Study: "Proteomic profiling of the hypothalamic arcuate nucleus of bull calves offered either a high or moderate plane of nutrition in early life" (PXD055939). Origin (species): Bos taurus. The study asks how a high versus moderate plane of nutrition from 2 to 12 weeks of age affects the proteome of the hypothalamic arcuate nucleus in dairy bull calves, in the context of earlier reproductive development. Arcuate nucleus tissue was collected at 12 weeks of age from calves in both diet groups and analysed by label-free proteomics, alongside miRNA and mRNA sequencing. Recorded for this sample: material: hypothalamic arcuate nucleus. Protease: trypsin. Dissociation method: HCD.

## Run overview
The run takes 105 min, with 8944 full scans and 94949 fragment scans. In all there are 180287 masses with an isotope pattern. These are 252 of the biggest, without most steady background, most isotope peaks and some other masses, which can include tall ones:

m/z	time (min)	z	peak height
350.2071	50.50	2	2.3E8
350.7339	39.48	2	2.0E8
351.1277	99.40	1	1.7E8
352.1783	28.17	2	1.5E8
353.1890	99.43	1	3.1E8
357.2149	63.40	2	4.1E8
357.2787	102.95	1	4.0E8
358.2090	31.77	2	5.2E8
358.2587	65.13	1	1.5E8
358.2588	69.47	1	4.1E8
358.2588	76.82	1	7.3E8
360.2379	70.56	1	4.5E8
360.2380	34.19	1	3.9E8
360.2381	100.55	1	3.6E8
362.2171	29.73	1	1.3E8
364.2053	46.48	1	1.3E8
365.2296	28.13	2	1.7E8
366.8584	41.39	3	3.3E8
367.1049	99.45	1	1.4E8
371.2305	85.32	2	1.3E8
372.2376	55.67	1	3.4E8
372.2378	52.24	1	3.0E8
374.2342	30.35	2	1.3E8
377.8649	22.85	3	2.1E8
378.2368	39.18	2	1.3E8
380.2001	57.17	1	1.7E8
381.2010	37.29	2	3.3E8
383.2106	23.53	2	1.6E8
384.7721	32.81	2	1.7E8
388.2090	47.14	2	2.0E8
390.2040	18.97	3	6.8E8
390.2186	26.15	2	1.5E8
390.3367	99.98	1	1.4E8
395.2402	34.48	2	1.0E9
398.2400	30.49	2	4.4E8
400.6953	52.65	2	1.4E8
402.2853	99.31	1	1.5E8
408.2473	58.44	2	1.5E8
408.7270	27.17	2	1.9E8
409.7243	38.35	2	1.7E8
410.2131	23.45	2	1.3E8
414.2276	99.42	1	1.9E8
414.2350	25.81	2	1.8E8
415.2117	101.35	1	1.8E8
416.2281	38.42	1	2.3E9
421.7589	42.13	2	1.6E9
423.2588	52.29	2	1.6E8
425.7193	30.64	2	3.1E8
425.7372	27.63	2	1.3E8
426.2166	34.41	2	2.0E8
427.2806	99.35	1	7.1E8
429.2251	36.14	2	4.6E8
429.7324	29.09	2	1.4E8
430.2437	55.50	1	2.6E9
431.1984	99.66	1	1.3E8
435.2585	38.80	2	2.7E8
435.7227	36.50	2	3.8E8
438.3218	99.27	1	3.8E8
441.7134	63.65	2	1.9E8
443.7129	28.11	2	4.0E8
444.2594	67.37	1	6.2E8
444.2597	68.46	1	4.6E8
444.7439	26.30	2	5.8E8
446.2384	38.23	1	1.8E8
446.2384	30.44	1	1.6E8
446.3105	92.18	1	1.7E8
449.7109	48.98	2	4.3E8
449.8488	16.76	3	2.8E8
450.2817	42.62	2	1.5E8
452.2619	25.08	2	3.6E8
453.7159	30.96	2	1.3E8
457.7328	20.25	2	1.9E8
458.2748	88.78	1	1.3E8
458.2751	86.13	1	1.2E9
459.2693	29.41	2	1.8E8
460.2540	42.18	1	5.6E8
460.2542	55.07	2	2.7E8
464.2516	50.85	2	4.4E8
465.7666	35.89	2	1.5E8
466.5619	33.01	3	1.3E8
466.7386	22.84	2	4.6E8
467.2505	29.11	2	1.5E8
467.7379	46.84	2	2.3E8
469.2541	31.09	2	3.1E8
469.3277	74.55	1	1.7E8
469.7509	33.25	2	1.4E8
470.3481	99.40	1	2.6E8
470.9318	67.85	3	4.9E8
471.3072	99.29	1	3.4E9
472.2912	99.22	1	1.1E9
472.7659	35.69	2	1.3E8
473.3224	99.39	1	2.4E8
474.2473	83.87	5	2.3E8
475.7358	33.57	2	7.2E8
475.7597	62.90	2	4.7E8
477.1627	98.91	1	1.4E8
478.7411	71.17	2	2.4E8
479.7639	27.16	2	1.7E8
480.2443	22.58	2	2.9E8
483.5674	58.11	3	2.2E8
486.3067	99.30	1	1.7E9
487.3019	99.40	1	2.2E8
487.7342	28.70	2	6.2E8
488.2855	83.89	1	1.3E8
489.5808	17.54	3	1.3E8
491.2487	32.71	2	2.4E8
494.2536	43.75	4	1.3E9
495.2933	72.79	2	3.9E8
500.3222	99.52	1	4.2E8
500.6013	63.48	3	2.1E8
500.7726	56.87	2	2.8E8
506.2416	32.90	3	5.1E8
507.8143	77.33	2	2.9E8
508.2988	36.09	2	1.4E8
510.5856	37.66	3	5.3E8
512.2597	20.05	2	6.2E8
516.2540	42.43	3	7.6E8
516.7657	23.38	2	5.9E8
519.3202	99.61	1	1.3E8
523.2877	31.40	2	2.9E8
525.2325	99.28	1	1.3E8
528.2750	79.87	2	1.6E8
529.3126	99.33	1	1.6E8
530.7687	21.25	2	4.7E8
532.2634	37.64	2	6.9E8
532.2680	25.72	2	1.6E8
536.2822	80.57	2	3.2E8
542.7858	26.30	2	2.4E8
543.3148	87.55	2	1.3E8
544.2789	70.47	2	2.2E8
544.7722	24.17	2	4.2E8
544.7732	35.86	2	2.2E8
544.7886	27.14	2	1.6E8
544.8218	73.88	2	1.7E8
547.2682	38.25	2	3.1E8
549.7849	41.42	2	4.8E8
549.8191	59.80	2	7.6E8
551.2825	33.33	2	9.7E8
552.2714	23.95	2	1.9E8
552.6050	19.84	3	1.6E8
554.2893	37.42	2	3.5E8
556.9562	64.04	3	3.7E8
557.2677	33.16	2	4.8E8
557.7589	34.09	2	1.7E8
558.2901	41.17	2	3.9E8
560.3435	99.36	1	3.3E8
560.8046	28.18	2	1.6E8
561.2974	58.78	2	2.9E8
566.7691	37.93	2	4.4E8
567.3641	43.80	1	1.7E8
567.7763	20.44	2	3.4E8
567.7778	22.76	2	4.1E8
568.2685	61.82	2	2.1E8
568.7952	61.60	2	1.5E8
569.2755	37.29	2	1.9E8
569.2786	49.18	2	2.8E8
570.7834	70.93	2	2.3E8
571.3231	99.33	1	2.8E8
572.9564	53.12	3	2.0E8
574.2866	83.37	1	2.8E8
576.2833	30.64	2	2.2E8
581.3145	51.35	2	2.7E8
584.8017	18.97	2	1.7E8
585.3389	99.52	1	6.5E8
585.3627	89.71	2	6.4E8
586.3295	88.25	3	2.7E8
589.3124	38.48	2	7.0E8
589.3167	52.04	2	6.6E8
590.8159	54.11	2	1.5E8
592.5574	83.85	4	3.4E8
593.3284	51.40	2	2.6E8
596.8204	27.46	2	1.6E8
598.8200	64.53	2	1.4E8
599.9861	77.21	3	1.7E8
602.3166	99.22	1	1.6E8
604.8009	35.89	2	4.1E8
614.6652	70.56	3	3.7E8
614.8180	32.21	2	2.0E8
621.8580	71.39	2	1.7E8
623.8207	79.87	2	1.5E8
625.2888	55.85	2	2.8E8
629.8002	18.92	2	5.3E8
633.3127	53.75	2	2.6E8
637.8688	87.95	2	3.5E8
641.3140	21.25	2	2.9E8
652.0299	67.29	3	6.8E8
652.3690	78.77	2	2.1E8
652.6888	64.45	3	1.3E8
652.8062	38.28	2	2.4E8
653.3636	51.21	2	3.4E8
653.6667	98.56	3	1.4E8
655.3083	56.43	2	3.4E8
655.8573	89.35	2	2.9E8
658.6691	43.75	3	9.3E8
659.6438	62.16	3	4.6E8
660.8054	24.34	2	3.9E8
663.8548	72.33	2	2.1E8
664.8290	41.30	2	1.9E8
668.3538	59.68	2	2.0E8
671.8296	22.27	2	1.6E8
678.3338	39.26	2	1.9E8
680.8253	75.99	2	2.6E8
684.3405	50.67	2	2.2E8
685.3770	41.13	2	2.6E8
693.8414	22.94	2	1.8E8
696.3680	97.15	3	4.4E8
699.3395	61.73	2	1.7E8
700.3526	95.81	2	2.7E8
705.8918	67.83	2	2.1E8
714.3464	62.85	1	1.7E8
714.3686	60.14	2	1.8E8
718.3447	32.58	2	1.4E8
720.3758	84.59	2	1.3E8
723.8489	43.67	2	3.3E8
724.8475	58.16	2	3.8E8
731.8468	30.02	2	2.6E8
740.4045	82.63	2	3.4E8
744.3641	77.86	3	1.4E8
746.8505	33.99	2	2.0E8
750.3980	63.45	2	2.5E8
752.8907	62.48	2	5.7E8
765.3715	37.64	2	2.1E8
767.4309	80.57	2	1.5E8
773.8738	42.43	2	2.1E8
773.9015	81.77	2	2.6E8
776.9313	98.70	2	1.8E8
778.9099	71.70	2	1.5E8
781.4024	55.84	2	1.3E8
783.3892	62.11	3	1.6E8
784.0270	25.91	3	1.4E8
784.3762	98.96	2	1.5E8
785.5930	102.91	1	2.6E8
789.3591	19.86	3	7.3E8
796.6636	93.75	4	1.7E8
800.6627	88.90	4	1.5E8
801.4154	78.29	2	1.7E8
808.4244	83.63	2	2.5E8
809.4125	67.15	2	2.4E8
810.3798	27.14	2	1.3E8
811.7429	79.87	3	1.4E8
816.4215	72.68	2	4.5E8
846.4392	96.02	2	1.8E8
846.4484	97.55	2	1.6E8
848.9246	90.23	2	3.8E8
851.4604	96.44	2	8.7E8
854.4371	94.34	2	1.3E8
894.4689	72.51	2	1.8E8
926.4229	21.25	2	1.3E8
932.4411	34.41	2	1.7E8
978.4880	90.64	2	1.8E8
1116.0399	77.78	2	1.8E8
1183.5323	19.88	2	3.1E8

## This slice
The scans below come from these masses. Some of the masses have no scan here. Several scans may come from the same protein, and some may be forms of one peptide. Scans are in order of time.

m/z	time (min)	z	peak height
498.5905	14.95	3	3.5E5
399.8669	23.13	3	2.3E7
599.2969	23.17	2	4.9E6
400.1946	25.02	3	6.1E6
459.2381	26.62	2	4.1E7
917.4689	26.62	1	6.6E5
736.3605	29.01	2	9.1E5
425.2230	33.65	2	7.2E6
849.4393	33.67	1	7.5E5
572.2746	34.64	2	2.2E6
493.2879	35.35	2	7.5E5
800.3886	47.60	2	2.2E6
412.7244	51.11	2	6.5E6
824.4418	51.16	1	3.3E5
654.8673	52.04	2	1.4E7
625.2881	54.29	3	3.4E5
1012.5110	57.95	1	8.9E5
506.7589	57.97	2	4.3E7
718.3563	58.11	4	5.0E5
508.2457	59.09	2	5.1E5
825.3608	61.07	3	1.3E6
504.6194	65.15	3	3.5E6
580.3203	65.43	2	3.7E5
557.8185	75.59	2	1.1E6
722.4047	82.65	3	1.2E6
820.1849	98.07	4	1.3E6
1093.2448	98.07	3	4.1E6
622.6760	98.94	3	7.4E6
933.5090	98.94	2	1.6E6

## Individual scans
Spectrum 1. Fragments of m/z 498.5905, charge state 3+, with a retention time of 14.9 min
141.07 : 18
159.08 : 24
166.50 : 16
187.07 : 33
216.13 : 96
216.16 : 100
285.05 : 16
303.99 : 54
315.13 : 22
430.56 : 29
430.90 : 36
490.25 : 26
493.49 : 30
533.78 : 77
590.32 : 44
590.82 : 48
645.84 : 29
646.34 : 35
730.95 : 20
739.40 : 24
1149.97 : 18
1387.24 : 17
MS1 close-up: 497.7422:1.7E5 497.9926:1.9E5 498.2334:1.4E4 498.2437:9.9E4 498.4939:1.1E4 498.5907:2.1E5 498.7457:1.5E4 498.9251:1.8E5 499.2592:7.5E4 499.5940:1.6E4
Suggested sequence: ADQLAQQAHNNRK
Match confidence: 90%
Ion assignments: 739.40: y6; 533.78: y9^2; 590.32: y10^2; 187.07: b2; 315.13: b3; 645.84: y11-NH3^2; 159.08: a2; 590.82: y10^2+i; 646.34: y11-NH3^2+i

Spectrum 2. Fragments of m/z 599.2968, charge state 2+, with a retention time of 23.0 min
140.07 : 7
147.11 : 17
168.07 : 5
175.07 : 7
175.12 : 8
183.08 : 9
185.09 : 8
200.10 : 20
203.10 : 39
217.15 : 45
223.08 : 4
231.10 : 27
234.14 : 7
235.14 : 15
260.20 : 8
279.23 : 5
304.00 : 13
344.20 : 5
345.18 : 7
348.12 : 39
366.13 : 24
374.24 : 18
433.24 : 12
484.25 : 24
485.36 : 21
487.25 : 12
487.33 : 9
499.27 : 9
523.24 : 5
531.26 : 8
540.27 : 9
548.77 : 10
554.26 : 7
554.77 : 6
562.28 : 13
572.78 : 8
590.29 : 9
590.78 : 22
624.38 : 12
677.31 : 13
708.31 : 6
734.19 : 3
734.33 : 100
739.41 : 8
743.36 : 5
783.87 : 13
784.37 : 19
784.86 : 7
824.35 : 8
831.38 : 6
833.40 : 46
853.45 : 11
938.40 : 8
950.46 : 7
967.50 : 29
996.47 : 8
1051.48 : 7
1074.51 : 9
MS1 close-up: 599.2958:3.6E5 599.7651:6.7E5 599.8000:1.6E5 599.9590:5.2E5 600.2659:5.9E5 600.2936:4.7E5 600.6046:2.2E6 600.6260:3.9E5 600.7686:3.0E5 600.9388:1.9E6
Suggested sequence: TENNDHINLK
Match confidence: 99%
Ion assignments: 147.11: y1; 260.20: y2; 374.24: y3; 487.33: y4; 624.38: y5; 739.41: y6; 853.45: y7; 967.50: y8; 484.25: y8^2; 548.77: y9^2; 231.10: b2; 824.35: b7; 938.40: b8; 1051.48: b9; 950.46: y8-NH3; 540.27: y9-NH3^2; 203.10: a2; 590.29: p-H2O^2; 590.78: p-NH3^2

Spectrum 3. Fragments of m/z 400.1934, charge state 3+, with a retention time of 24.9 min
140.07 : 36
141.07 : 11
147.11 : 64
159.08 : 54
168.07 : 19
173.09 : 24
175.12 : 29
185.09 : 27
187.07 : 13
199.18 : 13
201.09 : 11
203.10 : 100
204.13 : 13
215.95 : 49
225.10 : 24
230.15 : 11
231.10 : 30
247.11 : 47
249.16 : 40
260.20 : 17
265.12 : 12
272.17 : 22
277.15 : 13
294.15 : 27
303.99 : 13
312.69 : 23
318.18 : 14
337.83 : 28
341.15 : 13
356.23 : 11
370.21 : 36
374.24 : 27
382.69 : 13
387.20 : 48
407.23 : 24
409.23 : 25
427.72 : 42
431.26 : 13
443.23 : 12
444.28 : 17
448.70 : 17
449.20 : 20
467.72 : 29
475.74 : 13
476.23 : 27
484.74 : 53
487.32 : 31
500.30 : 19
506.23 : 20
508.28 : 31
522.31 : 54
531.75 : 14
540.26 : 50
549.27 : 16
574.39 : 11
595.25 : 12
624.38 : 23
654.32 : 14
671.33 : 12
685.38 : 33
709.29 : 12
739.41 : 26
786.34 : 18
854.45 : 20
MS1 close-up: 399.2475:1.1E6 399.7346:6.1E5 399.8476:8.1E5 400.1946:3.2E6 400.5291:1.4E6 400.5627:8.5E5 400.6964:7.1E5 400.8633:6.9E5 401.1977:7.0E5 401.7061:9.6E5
Against scan 2, the neutral mass is about 0.98 Da heavier. Recurring here: scan 2's b2, y1, y2, y3, y4, y5 and y6. Moved by the same mass, divided by the ion's charge: scan 2's y8^2 to 484.74, y9^2 to 549.27.
Suggested sequence: TENN[+0.9840]DHINLK
Match confidence: 95%
Ion assignments: 147.11: y1; 260.20: y2; 374.24: y3; 487.32: y4; 624.38: y5; 312.69: y5^2; 739.41: y6; 370.21: y6^2; 854.45: y7; 427.72: y7^2; 484.74: y8^2; 549.27: y9^2; 231.10: b2; 475.74: y8-H2O^2; 476.23: y8-NH3^2; 540.26: y9-H2O^2; 203.10: a2

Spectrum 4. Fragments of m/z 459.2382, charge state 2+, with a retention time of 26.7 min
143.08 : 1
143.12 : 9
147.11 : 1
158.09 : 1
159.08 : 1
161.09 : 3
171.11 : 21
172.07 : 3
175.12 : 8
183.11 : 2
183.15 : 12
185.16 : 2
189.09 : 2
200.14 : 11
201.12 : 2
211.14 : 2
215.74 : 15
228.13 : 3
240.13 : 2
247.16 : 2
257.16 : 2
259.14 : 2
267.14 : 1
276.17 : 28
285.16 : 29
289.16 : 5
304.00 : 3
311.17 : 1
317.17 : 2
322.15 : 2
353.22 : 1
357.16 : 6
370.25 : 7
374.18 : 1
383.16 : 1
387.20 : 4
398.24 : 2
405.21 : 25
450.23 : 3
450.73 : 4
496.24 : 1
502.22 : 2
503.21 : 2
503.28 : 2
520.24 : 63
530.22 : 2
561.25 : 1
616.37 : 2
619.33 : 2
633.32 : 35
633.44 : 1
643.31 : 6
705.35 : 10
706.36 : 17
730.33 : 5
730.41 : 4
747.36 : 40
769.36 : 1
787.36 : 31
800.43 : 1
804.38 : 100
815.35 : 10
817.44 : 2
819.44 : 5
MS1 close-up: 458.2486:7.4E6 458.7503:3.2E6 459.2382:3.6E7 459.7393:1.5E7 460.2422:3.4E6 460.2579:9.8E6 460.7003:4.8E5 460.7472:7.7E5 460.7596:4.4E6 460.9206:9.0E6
Suggested sequence: LGNLDETR
Match confidence: 99%
Ion assignments: 175.12: y1; 276.17: y2; 405.21: y3; 520.24: y4; 633.32: y5; 317.17: y5^2; 747.36: y6; 374.18: y6^2; 804.38: y7; 171.11: b2; 285.16: b3; 398.24: b4; 158.09: y1-NH3; 259.14: y2-NH3; 387.20: y3-H2O; 502.22: y4-H2O; 503.21: y4-NH3; 730.33: y6-NH3; 787.36: y7-NH3; 267.14: b3-H2O; 496.24: b5-NH3; 143.12: a2; 257.16: a3; 370.25: a4; 450.23: p-H2O^2; 450.73: p-NH3^2; 172.07: int. GN; 200.14: int. NL-CO; 228.13: int. NL

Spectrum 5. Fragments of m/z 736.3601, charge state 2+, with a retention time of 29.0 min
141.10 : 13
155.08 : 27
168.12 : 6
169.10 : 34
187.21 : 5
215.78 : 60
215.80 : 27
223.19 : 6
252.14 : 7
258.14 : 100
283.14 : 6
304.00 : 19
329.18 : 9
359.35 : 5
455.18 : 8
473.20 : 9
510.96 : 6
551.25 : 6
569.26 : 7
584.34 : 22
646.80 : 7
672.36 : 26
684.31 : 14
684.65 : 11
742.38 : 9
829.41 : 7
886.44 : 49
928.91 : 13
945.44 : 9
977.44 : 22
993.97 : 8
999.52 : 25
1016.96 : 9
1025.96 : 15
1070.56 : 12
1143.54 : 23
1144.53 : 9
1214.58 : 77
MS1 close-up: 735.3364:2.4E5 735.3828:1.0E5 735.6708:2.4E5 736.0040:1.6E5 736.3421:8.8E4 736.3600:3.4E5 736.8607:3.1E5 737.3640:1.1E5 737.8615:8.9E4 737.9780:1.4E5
Suggested sequence: GTENALGSRQEAPAA
Match confidence: 99%
Ion assignments: 258.14: y3; 329.18: y4; 742.38: y7; 829.41: y8; 999.52: y10; 1070.56: y11; 473.20: b5; 886.44: b9; 1143.54: b11; 1214.58: b12; 569.26: b6-NH3; 141.10: int. AP-CO; 169.10: int. AP

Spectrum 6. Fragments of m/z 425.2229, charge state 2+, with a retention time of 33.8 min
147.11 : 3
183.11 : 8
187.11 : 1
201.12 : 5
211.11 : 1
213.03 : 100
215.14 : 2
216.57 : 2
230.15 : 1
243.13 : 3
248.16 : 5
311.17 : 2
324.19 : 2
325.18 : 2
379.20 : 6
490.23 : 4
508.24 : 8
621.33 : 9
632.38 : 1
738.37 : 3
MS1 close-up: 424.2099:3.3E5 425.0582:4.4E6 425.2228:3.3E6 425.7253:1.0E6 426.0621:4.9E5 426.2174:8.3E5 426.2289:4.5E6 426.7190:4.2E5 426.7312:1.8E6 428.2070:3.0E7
Suggested sequence: EVLEMTK
Match confidence: 99%
Ion assignments: 147.11: y1; 248.16: y2; 379.20: y3; 508.24: y4; 621.33: y5; 311.17: y5^2; 230.15: y2-H2O; 490.23: y4-H2O; 211.11: b2-H2O; 324.19: b3-H2O; 201.12: a2

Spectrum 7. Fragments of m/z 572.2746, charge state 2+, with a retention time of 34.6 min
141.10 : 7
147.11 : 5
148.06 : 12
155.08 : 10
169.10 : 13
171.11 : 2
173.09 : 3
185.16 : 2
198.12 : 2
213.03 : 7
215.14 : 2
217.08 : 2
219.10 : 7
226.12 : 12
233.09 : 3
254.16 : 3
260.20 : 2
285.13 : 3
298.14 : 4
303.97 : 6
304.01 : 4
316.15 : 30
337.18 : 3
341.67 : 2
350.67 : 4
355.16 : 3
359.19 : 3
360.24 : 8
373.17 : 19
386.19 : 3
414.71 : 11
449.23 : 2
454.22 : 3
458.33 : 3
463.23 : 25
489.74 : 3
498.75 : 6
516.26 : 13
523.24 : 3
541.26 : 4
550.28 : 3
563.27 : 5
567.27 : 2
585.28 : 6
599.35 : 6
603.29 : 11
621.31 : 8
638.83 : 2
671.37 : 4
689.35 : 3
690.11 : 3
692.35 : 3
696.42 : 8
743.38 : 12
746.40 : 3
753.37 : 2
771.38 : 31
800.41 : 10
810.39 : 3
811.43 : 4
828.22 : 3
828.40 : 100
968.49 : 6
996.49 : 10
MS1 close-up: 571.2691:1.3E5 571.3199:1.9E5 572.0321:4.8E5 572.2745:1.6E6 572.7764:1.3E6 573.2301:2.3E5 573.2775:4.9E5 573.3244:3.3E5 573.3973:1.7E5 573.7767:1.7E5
Suggested sequence: RPFDSPAGPAE
Match confidence: 99%
Ion assignments: 148.06: y1; 219.10: y2; 316.15: y3; 373.17: y4; 541.26: y6; 254.16: b2; 516.26: b4; 603.29: b5; 350.67: b6^2; 771.38: b7; 386.19: b7^2; 828.40: b8; 414.71: b8^2; 463.23: b9^2; 996.49: b10; 498.75: b10^2; 298.14: y3-H2O; 355.16: y4-H2O; 523.24: y6-H2O; 585.28: b5-H2O; 341.67: b6-H2O^2; 753.37: b7-H2O; 810.39: b8-H2O; 454.22: b9-H2O^2; 489.74: b10-H2O^2; 743.38: a7; 800.41: a8; 968.49: a10; 563.27: p-H2O^2; 141.10: int. PA-CO; 155.08: int. GP; 169.10: int. PA; 226.12: int. PAG

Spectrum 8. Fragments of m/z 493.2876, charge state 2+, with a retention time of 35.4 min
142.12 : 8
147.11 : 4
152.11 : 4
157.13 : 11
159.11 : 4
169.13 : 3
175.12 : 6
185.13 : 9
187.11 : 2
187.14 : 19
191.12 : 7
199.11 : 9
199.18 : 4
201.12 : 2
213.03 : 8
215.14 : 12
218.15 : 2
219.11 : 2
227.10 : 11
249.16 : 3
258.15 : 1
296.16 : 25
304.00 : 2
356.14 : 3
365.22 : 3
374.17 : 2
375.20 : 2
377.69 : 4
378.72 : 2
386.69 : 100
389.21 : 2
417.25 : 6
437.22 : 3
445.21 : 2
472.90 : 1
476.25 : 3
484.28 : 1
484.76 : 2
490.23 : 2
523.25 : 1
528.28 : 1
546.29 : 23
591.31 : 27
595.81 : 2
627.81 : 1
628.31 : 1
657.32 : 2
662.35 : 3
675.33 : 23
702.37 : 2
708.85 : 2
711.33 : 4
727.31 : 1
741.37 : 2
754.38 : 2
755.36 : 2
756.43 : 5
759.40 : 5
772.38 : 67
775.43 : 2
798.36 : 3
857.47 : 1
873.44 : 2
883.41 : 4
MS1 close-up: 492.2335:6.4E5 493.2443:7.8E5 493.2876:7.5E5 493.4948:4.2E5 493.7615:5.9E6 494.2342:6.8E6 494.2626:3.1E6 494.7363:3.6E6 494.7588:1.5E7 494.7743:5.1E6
Suggested sequence: LIEQLGQGK
Match confidence: 90%
Ion assignments: 147.11: y1; 389.21: y4; 759.40: y7; 484.28: b4; 187.11: y2-NH3; 199.18: a2

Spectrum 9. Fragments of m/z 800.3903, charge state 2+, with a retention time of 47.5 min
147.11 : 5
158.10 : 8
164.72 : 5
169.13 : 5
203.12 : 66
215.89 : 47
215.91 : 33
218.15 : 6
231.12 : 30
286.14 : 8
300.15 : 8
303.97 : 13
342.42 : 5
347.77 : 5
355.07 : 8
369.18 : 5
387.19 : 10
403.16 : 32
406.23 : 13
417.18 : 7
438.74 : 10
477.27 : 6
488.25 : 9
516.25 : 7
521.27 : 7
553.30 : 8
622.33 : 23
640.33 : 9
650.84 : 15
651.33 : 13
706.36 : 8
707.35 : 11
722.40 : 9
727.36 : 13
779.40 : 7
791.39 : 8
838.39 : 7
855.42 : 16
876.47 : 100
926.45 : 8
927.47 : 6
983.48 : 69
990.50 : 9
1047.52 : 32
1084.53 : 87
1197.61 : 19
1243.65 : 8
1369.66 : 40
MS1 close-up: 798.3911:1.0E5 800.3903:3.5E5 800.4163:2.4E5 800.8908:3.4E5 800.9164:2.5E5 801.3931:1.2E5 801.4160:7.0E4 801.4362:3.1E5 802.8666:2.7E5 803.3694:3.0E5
Suggested sequence: MVGDITGAQSYASTAK
Match confidence: 99%
Ion assignments: 147.11: y1; 218.15: y2; 406.23: y4; 477.27: y5; 640.33: y6; 727.36: y7; 855.42: y8; 926.45: y9; 983.48: y10; 1084.53: y11; 1197.61: y12; 1369.66: y14; 231.12: b2; 403.16: b4; 516.25: b5; 838.39: y8-NH3; 203.12: a2; 488.25: a5; 791.39: p-H2O^2; 286.14: int. GDI; 387.19: int. GDIT

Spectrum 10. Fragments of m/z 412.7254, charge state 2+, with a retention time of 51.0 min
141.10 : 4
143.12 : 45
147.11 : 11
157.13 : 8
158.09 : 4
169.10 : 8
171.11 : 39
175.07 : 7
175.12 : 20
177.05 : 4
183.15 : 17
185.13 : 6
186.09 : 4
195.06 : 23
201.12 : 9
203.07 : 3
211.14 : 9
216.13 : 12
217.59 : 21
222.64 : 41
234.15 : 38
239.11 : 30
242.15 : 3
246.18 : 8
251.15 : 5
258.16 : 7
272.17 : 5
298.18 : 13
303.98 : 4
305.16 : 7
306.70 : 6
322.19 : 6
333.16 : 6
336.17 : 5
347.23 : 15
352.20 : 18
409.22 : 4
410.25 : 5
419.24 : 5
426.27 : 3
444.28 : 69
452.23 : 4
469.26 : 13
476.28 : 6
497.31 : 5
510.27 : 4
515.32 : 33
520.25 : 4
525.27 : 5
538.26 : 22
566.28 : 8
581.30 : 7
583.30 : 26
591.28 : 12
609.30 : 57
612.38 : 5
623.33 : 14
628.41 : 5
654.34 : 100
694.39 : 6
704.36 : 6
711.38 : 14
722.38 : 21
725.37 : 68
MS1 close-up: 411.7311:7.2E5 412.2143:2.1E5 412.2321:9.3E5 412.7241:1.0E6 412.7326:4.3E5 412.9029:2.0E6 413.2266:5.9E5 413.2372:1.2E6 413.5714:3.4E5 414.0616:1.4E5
Suggested sequence: VAANFFR
Match confidence: 99%
Ion assignments: 175.12: y1; 322.19: y2; 469.26: y3; 583.30: y4; 654.34: y5; 725.37: y6; 171.11: b2; 242.15: b3; 158.09: y1-NH3; 305.16: y2-NH3; 452.23: y3-NH3; 143.12: a2; 333.16: int. ANF

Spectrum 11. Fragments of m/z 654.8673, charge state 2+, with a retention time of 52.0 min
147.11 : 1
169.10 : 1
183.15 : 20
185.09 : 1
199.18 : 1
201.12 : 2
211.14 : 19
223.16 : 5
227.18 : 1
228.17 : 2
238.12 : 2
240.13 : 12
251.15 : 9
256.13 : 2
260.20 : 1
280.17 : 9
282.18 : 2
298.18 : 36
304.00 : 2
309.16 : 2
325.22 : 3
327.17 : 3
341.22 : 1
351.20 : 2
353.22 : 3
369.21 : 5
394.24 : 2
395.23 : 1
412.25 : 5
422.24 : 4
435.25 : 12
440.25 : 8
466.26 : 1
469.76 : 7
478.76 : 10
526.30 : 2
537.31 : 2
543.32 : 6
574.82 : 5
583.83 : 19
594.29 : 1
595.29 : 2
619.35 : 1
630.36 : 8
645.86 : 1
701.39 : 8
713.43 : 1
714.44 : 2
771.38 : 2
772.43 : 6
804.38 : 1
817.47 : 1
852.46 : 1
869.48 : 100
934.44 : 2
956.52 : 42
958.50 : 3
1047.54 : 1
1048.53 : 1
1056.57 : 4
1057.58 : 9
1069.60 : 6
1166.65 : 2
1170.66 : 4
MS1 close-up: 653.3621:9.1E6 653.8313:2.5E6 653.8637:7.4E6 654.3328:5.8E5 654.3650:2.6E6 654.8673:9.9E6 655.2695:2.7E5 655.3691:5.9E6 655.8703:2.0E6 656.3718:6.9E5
Suggested sequence: AAPLSPAASPLASR
Match confidence: 99%
Ion assignments: 543.32: y5; 630.36: y6; 701.39: y7; 351.20: y7^2; 772.43: y8; 869.48: y9; 435.25: y9^2; 956.52: y10; 478.76: y10^2; 1069.60: y11; 1166.65: y12; 583.83: y12^2; 619.35: y13^2; 240.13: b3; 353.22: b4; 440.25: b5; 537.31: b6; 526.30: y5-NH3; 852.46: y9-NH3; 469.76: y10-H2O^2; 574.82: y12-H2O^2; 422.24: b5-H2O; 325.22: a4; 412.25: a5; 645.86: p-H2O^2; 169.10: int. AP; 183.15: int. PL-CO; 185.09: int. SP; 201.12: int. LS; 211.14: int. PL; 238.12: int. SPA-H2O; 256.13: int. SPA; 280.17: int. PLS-H2O; 282.18: int. APL; 298.18: int. PLS; 327.17: int. SPAA; 369.21: int. APLS; 395.23: int. PLSP

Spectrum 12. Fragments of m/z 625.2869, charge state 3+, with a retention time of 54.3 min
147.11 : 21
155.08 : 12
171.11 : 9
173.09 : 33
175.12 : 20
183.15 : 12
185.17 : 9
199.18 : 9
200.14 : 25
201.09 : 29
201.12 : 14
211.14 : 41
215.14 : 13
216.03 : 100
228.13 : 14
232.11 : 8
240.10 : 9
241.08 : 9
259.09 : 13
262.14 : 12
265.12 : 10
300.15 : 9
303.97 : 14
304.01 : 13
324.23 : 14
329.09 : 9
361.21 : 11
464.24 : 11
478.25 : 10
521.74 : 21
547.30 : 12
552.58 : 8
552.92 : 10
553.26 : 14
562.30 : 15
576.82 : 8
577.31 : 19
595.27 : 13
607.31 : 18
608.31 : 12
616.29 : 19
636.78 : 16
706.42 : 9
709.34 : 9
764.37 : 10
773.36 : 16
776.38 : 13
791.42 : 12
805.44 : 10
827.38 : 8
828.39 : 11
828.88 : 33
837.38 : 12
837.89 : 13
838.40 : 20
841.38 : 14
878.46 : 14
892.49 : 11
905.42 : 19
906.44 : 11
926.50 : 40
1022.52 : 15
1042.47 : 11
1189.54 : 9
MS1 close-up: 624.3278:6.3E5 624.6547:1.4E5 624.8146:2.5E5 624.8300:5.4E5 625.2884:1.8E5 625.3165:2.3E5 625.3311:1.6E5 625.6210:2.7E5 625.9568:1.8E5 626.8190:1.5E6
Suggested sequence: AEQENLFHENDC[+57.0215]IVR
Match confidence: 99%
Ion assignments: 175.12: y1; 547.30: y4; 776.38: y6; 905.42: y7; 1042.47: y8; 521.74: y8^2; 1189.54: y9; 595.27: y9^2; 773.36: y12^2; 837.38: y13^2; 201.09: b2; 828.39: y13-H2O^2; 828.88: y13-NH3^2; 173.09: a2; 837.89: y13^2+i; 838.40: y13^2+2i

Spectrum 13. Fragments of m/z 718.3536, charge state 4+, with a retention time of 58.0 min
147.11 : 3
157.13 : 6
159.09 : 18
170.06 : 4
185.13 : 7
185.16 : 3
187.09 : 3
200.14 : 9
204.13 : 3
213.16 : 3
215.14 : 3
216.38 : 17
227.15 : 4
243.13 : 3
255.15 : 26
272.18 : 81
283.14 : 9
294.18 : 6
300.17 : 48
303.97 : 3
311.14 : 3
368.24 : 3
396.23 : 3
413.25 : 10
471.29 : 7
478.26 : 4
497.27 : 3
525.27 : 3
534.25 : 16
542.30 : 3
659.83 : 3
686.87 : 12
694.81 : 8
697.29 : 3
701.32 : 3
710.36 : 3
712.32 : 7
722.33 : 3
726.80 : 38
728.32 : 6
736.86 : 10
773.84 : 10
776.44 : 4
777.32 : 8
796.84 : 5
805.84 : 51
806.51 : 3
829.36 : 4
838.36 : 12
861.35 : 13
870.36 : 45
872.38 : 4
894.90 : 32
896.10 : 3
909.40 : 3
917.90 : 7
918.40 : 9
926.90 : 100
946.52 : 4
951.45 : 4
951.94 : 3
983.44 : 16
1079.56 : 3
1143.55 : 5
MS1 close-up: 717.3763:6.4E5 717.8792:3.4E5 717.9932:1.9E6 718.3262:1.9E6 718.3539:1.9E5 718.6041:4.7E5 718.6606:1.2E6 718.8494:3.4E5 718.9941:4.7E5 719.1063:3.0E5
Suggested sequence: LAAAEQYHQILC[+57.0215]PGPSQDDPAHPLNK
Match confidence: 60%
Ion assignments: 147.11: y1; 471.29: y4; 776.44: y7; 659.83: y12^2; 736.86: y14^2; 896.10: y24^3; 185.13: b2; 157.13: a2
Probably co-isolated: WLLEGTPSSASEGDEDM[+15.9949]RR (3+), giving 300.17: b2; 413.25: b3; 478.26: y3; 542.30: b4; 722.33: y5

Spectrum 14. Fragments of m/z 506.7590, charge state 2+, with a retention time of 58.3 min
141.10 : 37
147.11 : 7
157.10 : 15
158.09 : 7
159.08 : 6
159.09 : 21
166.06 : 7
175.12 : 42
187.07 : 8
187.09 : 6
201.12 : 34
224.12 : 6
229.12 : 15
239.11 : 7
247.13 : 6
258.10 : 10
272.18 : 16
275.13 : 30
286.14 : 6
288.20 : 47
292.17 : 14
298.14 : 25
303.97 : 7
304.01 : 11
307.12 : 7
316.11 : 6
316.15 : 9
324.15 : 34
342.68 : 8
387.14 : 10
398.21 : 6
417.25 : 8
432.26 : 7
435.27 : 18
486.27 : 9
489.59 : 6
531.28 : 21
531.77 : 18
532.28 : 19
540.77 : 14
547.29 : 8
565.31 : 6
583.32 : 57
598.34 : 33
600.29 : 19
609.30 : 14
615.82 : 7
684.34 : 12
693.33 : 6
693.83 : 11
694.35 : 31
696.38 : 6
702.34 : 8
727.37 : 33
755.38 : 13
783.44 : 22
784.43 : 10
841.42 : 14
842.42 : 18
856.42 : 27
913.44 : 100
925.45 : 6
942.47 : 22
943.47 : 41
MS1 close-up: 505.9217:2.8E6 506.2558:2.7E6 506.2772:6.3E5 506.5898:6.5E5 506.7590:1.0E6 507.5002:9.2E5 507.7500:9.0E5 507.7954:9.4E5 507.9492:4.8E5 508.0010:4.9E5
Suggested sequence: VGEEYFLR
Match confidence: 99%
Ion assignments: 175.12: y1; 288.20: y2; 435.27: y3; 598.34: y4; 727.37: y5; 856.42: y6; 913.44: y7; 157.10: b2; 286.14: b3; 158.09: y1-NH3; 316.11: int. GEE
Probably co-isolated: DLSLPPVDR (2+), giving 229.12: b2; 316.15: b3; 486.27: y4; 583.32: y5; 783.44: y7

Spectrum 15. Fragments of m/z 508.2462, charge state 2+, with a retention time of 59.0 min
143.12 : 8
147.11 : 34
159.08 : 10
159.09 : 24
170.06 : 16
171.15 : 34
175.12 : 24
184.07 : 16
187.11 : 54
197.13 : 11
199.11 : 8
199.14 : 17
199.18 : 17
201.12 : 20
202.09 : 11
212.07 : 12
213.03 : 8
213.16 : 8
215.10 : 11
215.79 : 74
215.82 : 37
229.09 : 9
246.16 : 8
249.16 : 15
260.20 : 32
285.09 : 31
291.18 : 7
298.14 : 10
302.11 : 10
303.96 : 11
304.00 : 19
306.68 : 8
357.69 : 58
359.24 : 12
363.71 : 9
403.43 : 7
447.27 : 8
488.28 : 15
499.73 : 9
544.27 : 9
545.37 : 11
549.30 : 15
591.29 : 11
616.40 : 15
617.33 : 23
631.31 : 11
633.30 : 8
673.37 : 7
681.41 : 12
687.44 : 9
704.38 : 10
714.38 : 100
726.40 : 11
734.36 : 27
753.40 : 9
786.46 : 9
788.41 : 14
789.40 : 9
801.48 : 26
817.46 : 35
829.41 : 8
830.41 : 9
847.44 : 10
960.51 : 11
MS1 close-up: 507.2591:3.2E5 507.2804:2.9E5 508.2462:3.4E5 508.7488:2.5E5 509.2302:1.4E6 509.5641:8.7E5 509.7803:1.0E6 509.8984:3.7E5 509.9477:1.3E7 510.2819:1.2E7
Suggested sequence: WDPEELAR
Match confidence: 99%
Ion assignments: 175.12: y1; 246.16: y2; 359.24: y3; 488.28: y4; 617.33: y5; 714.38: y6; 357.69: y6^2; 829.41: y7; 302.11: b2; 499.73: p-NH3^2; 159.09: immonium W

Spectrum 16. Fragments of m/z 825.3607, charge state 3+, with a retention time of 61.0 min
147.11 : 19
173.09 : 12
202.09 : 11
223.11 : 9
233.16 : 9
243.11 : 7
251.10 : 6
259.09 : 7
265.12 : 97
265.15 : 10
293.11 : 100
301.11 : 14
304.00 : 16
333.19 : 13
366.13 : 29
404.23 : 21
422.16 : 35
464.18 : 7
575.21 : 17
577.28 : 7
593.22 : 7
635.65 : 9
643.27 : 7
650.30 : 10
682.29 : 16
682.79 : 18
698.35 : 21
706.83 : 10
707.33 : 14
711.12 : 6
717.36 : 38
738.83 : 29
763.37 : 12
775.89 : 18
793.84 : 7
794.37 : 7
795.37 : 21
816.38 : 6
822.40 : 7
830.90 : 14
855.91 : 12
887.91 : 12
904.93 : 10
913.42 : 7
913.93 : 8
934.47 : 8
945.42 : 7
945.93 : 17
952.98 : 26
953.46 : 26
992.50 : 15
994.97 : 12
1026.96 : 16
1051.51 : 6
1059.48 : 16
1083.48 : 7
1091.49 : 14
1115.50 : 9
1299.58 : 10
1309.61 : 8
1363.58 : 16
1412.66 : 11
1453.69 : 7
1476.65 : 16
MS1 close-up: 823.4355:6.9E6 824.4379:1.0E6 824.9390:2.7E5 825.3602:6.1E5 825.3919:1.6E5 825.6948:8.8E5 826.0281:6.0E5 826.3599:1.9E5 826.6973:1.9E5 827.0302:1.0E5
Suggested sequence: YEEYDNAIITM[+15.9949]M[+15.9949]NHPTDAWK
Match confidence: 99%
Ion assignments: 147.11: y1; 333.19: y2; 404.23: y3; 717.36: y6; 1115.50: y9; 1363.58: y11; 682.29: y11^2; 1476.65: y12; 738.83: y12^2; 795.37: y13^2; 830.90: y14^2; 887.91: y15^2; 945.42: y16^2; 1026.96: y17^2; 1091.49: y18^2; 293.11: b2; 422.16: b3; 1299.58: y11-CH4SO; 1412.66: y12-CH4SO; 706.83: y12-CH4SO^2; 855.91: y15-CH4SO^2; 1059.48: y18-CH4SO^2; 265.12: a2; 259.09: int. EE; 301.11: int. DNA; 464.18: int. YDNA; 682.79: y11^2+i; 707.33: y12-CH4SO^2+i

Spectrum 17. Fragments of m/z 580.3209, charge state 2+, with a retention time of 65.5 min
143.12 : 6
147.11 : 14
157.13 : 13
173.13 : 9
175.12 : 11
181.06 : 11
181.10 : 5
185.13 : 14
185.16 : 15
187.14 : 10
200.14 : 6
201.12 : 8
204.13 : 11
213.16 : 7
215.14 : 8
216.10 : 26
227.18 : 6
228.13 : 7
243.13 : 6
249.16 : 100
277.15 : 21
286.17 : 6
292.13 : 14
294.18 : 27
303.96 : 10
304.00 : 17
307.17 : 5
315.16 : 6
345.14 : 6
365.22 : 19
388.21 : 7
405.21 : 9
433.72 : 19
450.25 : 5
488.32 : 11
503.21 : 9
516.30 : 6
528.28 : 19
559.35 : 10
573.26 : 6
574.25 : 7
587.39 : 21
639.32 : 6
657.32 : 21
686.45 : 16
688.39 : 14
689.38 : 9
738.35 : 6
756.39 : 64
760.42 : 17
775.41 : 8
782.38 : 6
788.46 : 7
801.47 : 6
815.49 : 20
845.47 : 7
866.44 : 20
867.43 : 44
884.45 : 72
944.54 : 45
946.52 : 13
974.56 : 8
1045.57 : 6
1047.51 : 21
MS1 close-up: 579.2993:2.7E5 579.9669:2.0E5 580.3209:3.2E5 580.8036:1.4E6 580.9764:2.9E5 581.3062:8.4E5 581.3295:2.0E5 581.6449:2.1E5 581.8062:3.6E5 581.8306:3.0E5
Suggested sequence: SQEEVVSLLR
Match confidence: 99%
Ion assignments: 175.12: y1; 488.32: y4; 587.39: y5; 686.45: y6; 815.49: y7; 944.54: y8; 216.10: b2; 345.14: b3; 573.26: b5; 528.28: y9-NH3^2

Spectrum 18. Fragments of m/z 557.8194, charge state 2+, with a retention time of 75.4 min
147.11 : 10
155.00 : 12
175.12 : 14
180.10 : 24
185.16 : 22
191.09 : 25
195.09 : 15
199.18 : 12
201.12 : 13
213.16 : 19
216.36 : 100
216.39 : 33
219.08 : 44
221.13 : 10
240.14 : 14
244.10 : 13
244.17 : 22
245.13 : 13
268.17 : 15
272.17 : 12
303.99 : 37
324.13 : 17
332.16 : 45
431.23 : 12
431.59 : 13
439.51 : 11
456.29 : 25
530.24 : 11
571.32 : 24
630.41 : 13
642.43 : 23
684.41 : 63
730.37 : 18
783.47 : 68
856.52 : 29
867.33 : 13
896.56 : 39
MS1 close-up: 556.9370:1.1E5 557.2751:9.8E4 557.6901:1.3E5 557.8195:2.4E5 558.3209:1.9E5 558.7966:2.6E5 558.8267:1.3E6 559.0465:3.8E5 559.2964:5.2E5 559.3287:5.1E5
Suggested sequence: M[+15.9949]ALVLDALPR
Match confidence: 99%
Ion assignments: 175.12: y1; 272.17: y2; 456.29: y4; 571.32: y5; 684.41: y6; 783.47: y7; 896.56: y8; 219.08: b2; 332.16: b3; 431.23: b4; 730.37: b7; 268.17: b3-CH4SO; 191.09: a2; 185.16: int. LV-CO; 213.16: int. LV

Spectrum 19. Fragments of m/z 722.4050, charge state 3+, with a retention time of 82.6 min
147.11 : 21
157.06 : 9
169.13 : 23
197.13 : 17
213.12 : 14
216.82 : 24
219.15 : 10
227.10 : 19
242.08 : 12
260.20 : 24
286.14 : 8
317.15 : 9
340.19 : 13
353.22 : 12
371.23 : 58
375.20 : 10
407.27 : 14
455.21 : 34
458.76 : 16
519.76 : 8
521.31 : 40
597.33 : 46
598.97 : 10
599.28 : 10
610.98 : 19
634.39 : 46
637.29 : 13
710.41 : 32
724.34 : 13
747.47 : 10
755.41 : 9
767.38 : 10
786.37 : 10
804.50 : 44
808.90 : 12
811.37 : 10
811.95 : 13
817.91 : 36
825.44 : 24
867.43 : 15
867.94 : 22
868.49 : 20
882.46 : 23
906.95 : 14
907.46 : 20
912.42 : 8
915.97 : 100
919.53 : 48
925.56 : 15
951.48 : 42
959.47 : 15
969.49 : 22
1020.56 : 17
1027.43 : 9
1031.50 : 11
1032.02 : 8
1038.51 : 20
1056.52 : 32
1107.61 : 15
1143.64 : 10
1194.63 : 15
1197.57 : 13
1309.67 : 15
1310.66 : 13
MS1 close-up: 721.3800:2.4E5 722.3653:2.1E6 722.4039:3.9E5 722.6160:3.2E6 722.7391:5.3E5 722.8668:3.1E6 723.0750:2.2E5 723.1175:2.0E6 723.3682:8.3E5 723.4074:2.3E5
Suggested sequence: TSQLLLTGAHGAVPPAYEVLK
Match confidence: 90%
Ion assignments: 147.11: y1; 260.20: y2; 458.76: y8^2; 1143.64: y11; 755.41: y15^2; 811.95: y16^2; 868.49: y17^2; 317.15: b3

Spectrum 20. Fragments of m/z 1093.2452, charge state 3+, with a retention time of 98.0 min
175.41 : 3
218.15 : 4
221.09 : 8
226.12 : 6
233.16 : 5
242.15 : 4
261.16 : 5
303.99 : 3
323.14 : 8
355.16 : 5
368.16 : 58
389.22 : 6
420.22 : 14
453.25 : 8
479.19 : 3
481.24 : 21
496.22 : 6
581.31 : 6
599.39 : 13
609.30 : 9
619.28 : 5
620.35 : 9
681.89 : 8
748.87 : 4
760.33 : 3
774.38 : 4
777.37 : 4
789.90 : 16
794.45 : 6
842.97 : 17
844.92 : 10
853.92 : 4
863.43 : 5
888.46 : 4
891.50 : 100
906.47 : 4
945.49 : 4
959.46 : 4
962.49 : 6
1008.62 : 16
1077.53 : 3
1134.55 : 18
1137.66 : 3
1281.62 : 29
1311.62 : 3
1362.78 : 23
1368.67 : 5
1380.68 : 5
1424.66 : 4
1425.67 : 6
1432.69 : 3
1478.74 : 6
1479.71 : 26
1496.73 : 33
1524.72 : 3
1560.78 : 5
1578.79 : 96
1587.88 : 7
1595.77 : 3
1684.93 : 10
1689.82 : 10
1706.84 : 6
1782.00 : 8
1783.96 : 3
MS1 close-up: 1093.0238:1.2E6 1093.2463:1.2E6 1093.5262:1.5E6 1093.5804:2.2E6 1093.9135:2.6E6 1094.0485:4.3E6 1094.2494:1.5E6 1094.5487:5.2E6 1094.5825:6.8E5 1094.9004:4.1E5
Suggested sequence: QASQHPQPLSFFQPPPQPQEPQALPTLLR
Match confidence: 90%
Ion assignments: 599.39: y5; 1008.62: y9; 1137.66: y10; 1362.78: y12; 681.89: y12^2; 1587.88: y14; 794.45: y14^2; 1684.93: y15; 842.97: y15^2; 1782.00: y16; 891.50: y16^2; 777.37: b7; 1368.67: b12; 1496.73: b13; 748.87: b13^2; 760.33: b7-NH3; 1479.71: b13-NH3; 355.16: int. PQE; 420.22: int. QPPP

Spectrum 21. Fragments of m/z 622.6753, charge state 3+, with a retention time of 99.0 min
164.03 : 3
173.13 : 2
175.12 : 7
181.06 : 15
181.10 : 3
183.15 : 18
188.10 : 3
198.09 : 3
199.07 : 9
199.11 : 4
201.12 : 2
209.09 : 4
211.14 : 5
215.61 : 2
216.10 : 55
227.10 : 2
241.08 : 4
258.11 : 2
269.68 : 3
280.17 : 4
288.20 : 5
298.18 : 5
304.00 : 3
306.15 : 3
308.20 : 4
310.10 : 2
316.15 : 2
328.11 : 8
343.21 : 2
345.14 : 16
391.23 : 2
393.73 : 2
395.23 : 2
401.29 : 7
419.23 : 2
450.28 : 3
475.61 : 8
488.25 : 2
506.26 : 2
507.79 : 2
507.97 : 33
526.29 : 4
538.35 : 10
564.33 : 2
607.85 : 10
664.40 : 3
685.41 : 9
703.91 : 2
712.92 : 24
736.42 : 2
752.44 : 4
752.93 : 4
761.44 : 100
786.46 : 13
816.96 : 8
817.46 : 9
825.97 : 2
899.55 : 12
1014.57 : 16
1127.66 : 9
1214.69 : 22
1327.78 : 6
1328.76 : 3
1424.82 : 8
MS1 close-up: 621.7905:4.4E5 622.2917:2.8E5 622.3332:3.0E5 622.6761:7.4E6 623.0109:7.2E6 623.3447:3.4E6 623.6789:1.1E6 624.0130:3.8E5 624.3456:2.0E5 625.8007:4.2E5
Suggested sequence: SQEPPISLDLTFHLLR
Match confidence: 99%
Ion assignments: 175.12: y1; 288.20: y2; 401.29: y3; 538.35: y4; 269.68: y4^2; 685.41: y5; 343.21: y5^2; 786.46: y6; 393.73: y6^2; 899.55: y7; 450.28: y7^2; 1014.57: y8; 507.79: y8^2; 1127.66: y9; 564.33: y9^2; 1214.69: y10; 607.85: y10^2; 1327.78: y11; 664.40: y11^2; 1424.82: y12; 712.92: y12^2; 761.44: y13^2; 507.97: y13^3; 825.97: y14^2; 216.10: b2; 345.14: b3; 703.91: y12-H2O^2; 752.44: y13-H2O^2; 752.93: y13-NH3^2; 816.96: y14-H2O^2; 198.09: b2-H2O; 199.07: b2-NH3; 328.11: b3-NH3; 188.10: a2; 173.13: int. IS-CO; 183.15: int. PI-CO; 199.11: int. EP-CO; 201.12: int. IS; 209.09: int. EP-H2O; 211.14: int. PI; 227.10: int. EP; 258.11: int. QE; 280.17: int. PIS-H2O; 298.18: int. PIS; 308.20: int. PPI; 316.15: int. SLD; 395.23: int. PPIS; 526.29: int. PISLD; 817.46: y14-H2O^2+i

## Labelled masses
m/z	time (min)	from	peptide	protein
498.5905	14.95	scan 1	ADQLAQQAHNNRK	CRH
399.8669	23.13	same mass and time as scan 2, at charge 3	TENNDHINLK	SUMO2
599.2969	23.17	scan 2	TENNDHINLK	SUMO2
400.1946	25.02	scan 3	TENN[+0.9840]DHINLK	SUMO2
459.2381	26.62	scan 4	LGNLDETR	CRH
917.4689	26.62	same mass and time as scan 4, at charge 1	LGNLDETR	CRH
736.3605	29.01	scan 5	GTENALGSRQEAPAA	CRH
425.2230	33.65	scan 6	EVLEMTK	CRH
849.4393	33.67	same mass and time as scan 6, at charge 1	EVLEMTK	CRH
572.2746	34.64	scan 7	RPFDSPAGPAE	CRH
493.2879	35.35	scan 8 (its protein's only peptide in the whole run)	LIEQLGQGK	PPP4R4 (rests on one peptide)
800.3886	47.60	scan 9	MVGDITGAQSYASTAK	Uncharacterized protein (G5E5L8)
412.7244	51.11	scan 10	VAANFFR	CRH
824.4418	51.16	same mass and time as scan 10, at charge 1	VAANFFR	CRH
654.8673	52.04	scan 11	AAPLSPAASPLASR	CRH
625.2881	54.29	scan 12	AEQENLFHENDC[+57.0215]IVR	PARD3
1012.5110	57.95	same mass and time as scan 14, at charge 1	VGEEYFLR	CRH
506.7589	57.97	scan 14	VGEEYFLR	CRH
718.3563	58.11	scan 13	LAAAEQYHQILC[+57.0215]PGPSQDDPAHPLNK (uncertain)	SMYD5, if the peptide is right
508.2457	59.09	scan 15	WDPEELAR	NBAS
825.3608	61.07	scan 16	YEEYDNAIITM[+15.9949]M[+15.9949]NHPTDAWK	CLTC
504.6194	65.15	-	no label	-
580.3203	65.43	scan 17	SQEEVVSLLR	PARD3
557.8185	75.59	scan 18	M[+15.9949]ALVLDALPR	FLOT2
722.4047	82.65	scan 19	TSQLLLTGAHGAVPPAYEVLK	Uncharacterized protein (G5E5L8)
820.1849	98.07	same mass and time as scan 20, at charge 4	QASQHPQPLSFFQPPPQPQEPQALPTLLR	CRH
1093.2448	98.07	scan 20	QASQHPQPLSFFQPPPQPQEPQALPTLLR	CRH
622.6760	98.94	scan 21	SQEPPISLDLTFHLLR	CRH
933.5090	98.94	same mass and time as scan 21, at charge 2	SQEPPISLDLTFHLLR	CRH

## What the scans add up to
- Scans 1, 4, 5, 6, 7, 10, 11, 14, 20 and 21: 10 peptides of Corticoliberin (CRH, Q95MI6). These scans cover residues 36-94, 104-110, 117-127, 129-143 and 148-183 of its 190 residues.
- Scans 9 and 19: 2 peptides of Uncharacterized protein (LOC282255, G5E5L8). These scans cover residues 4-24 and 89-104 of its 146 residues.
- Scans 12 and 17: 2 peptides of Partitioning defective 3 homolog (PARD3, A0A3Q1M590). These scans cover residues 313-327 and 523-532 of its 1354 residues.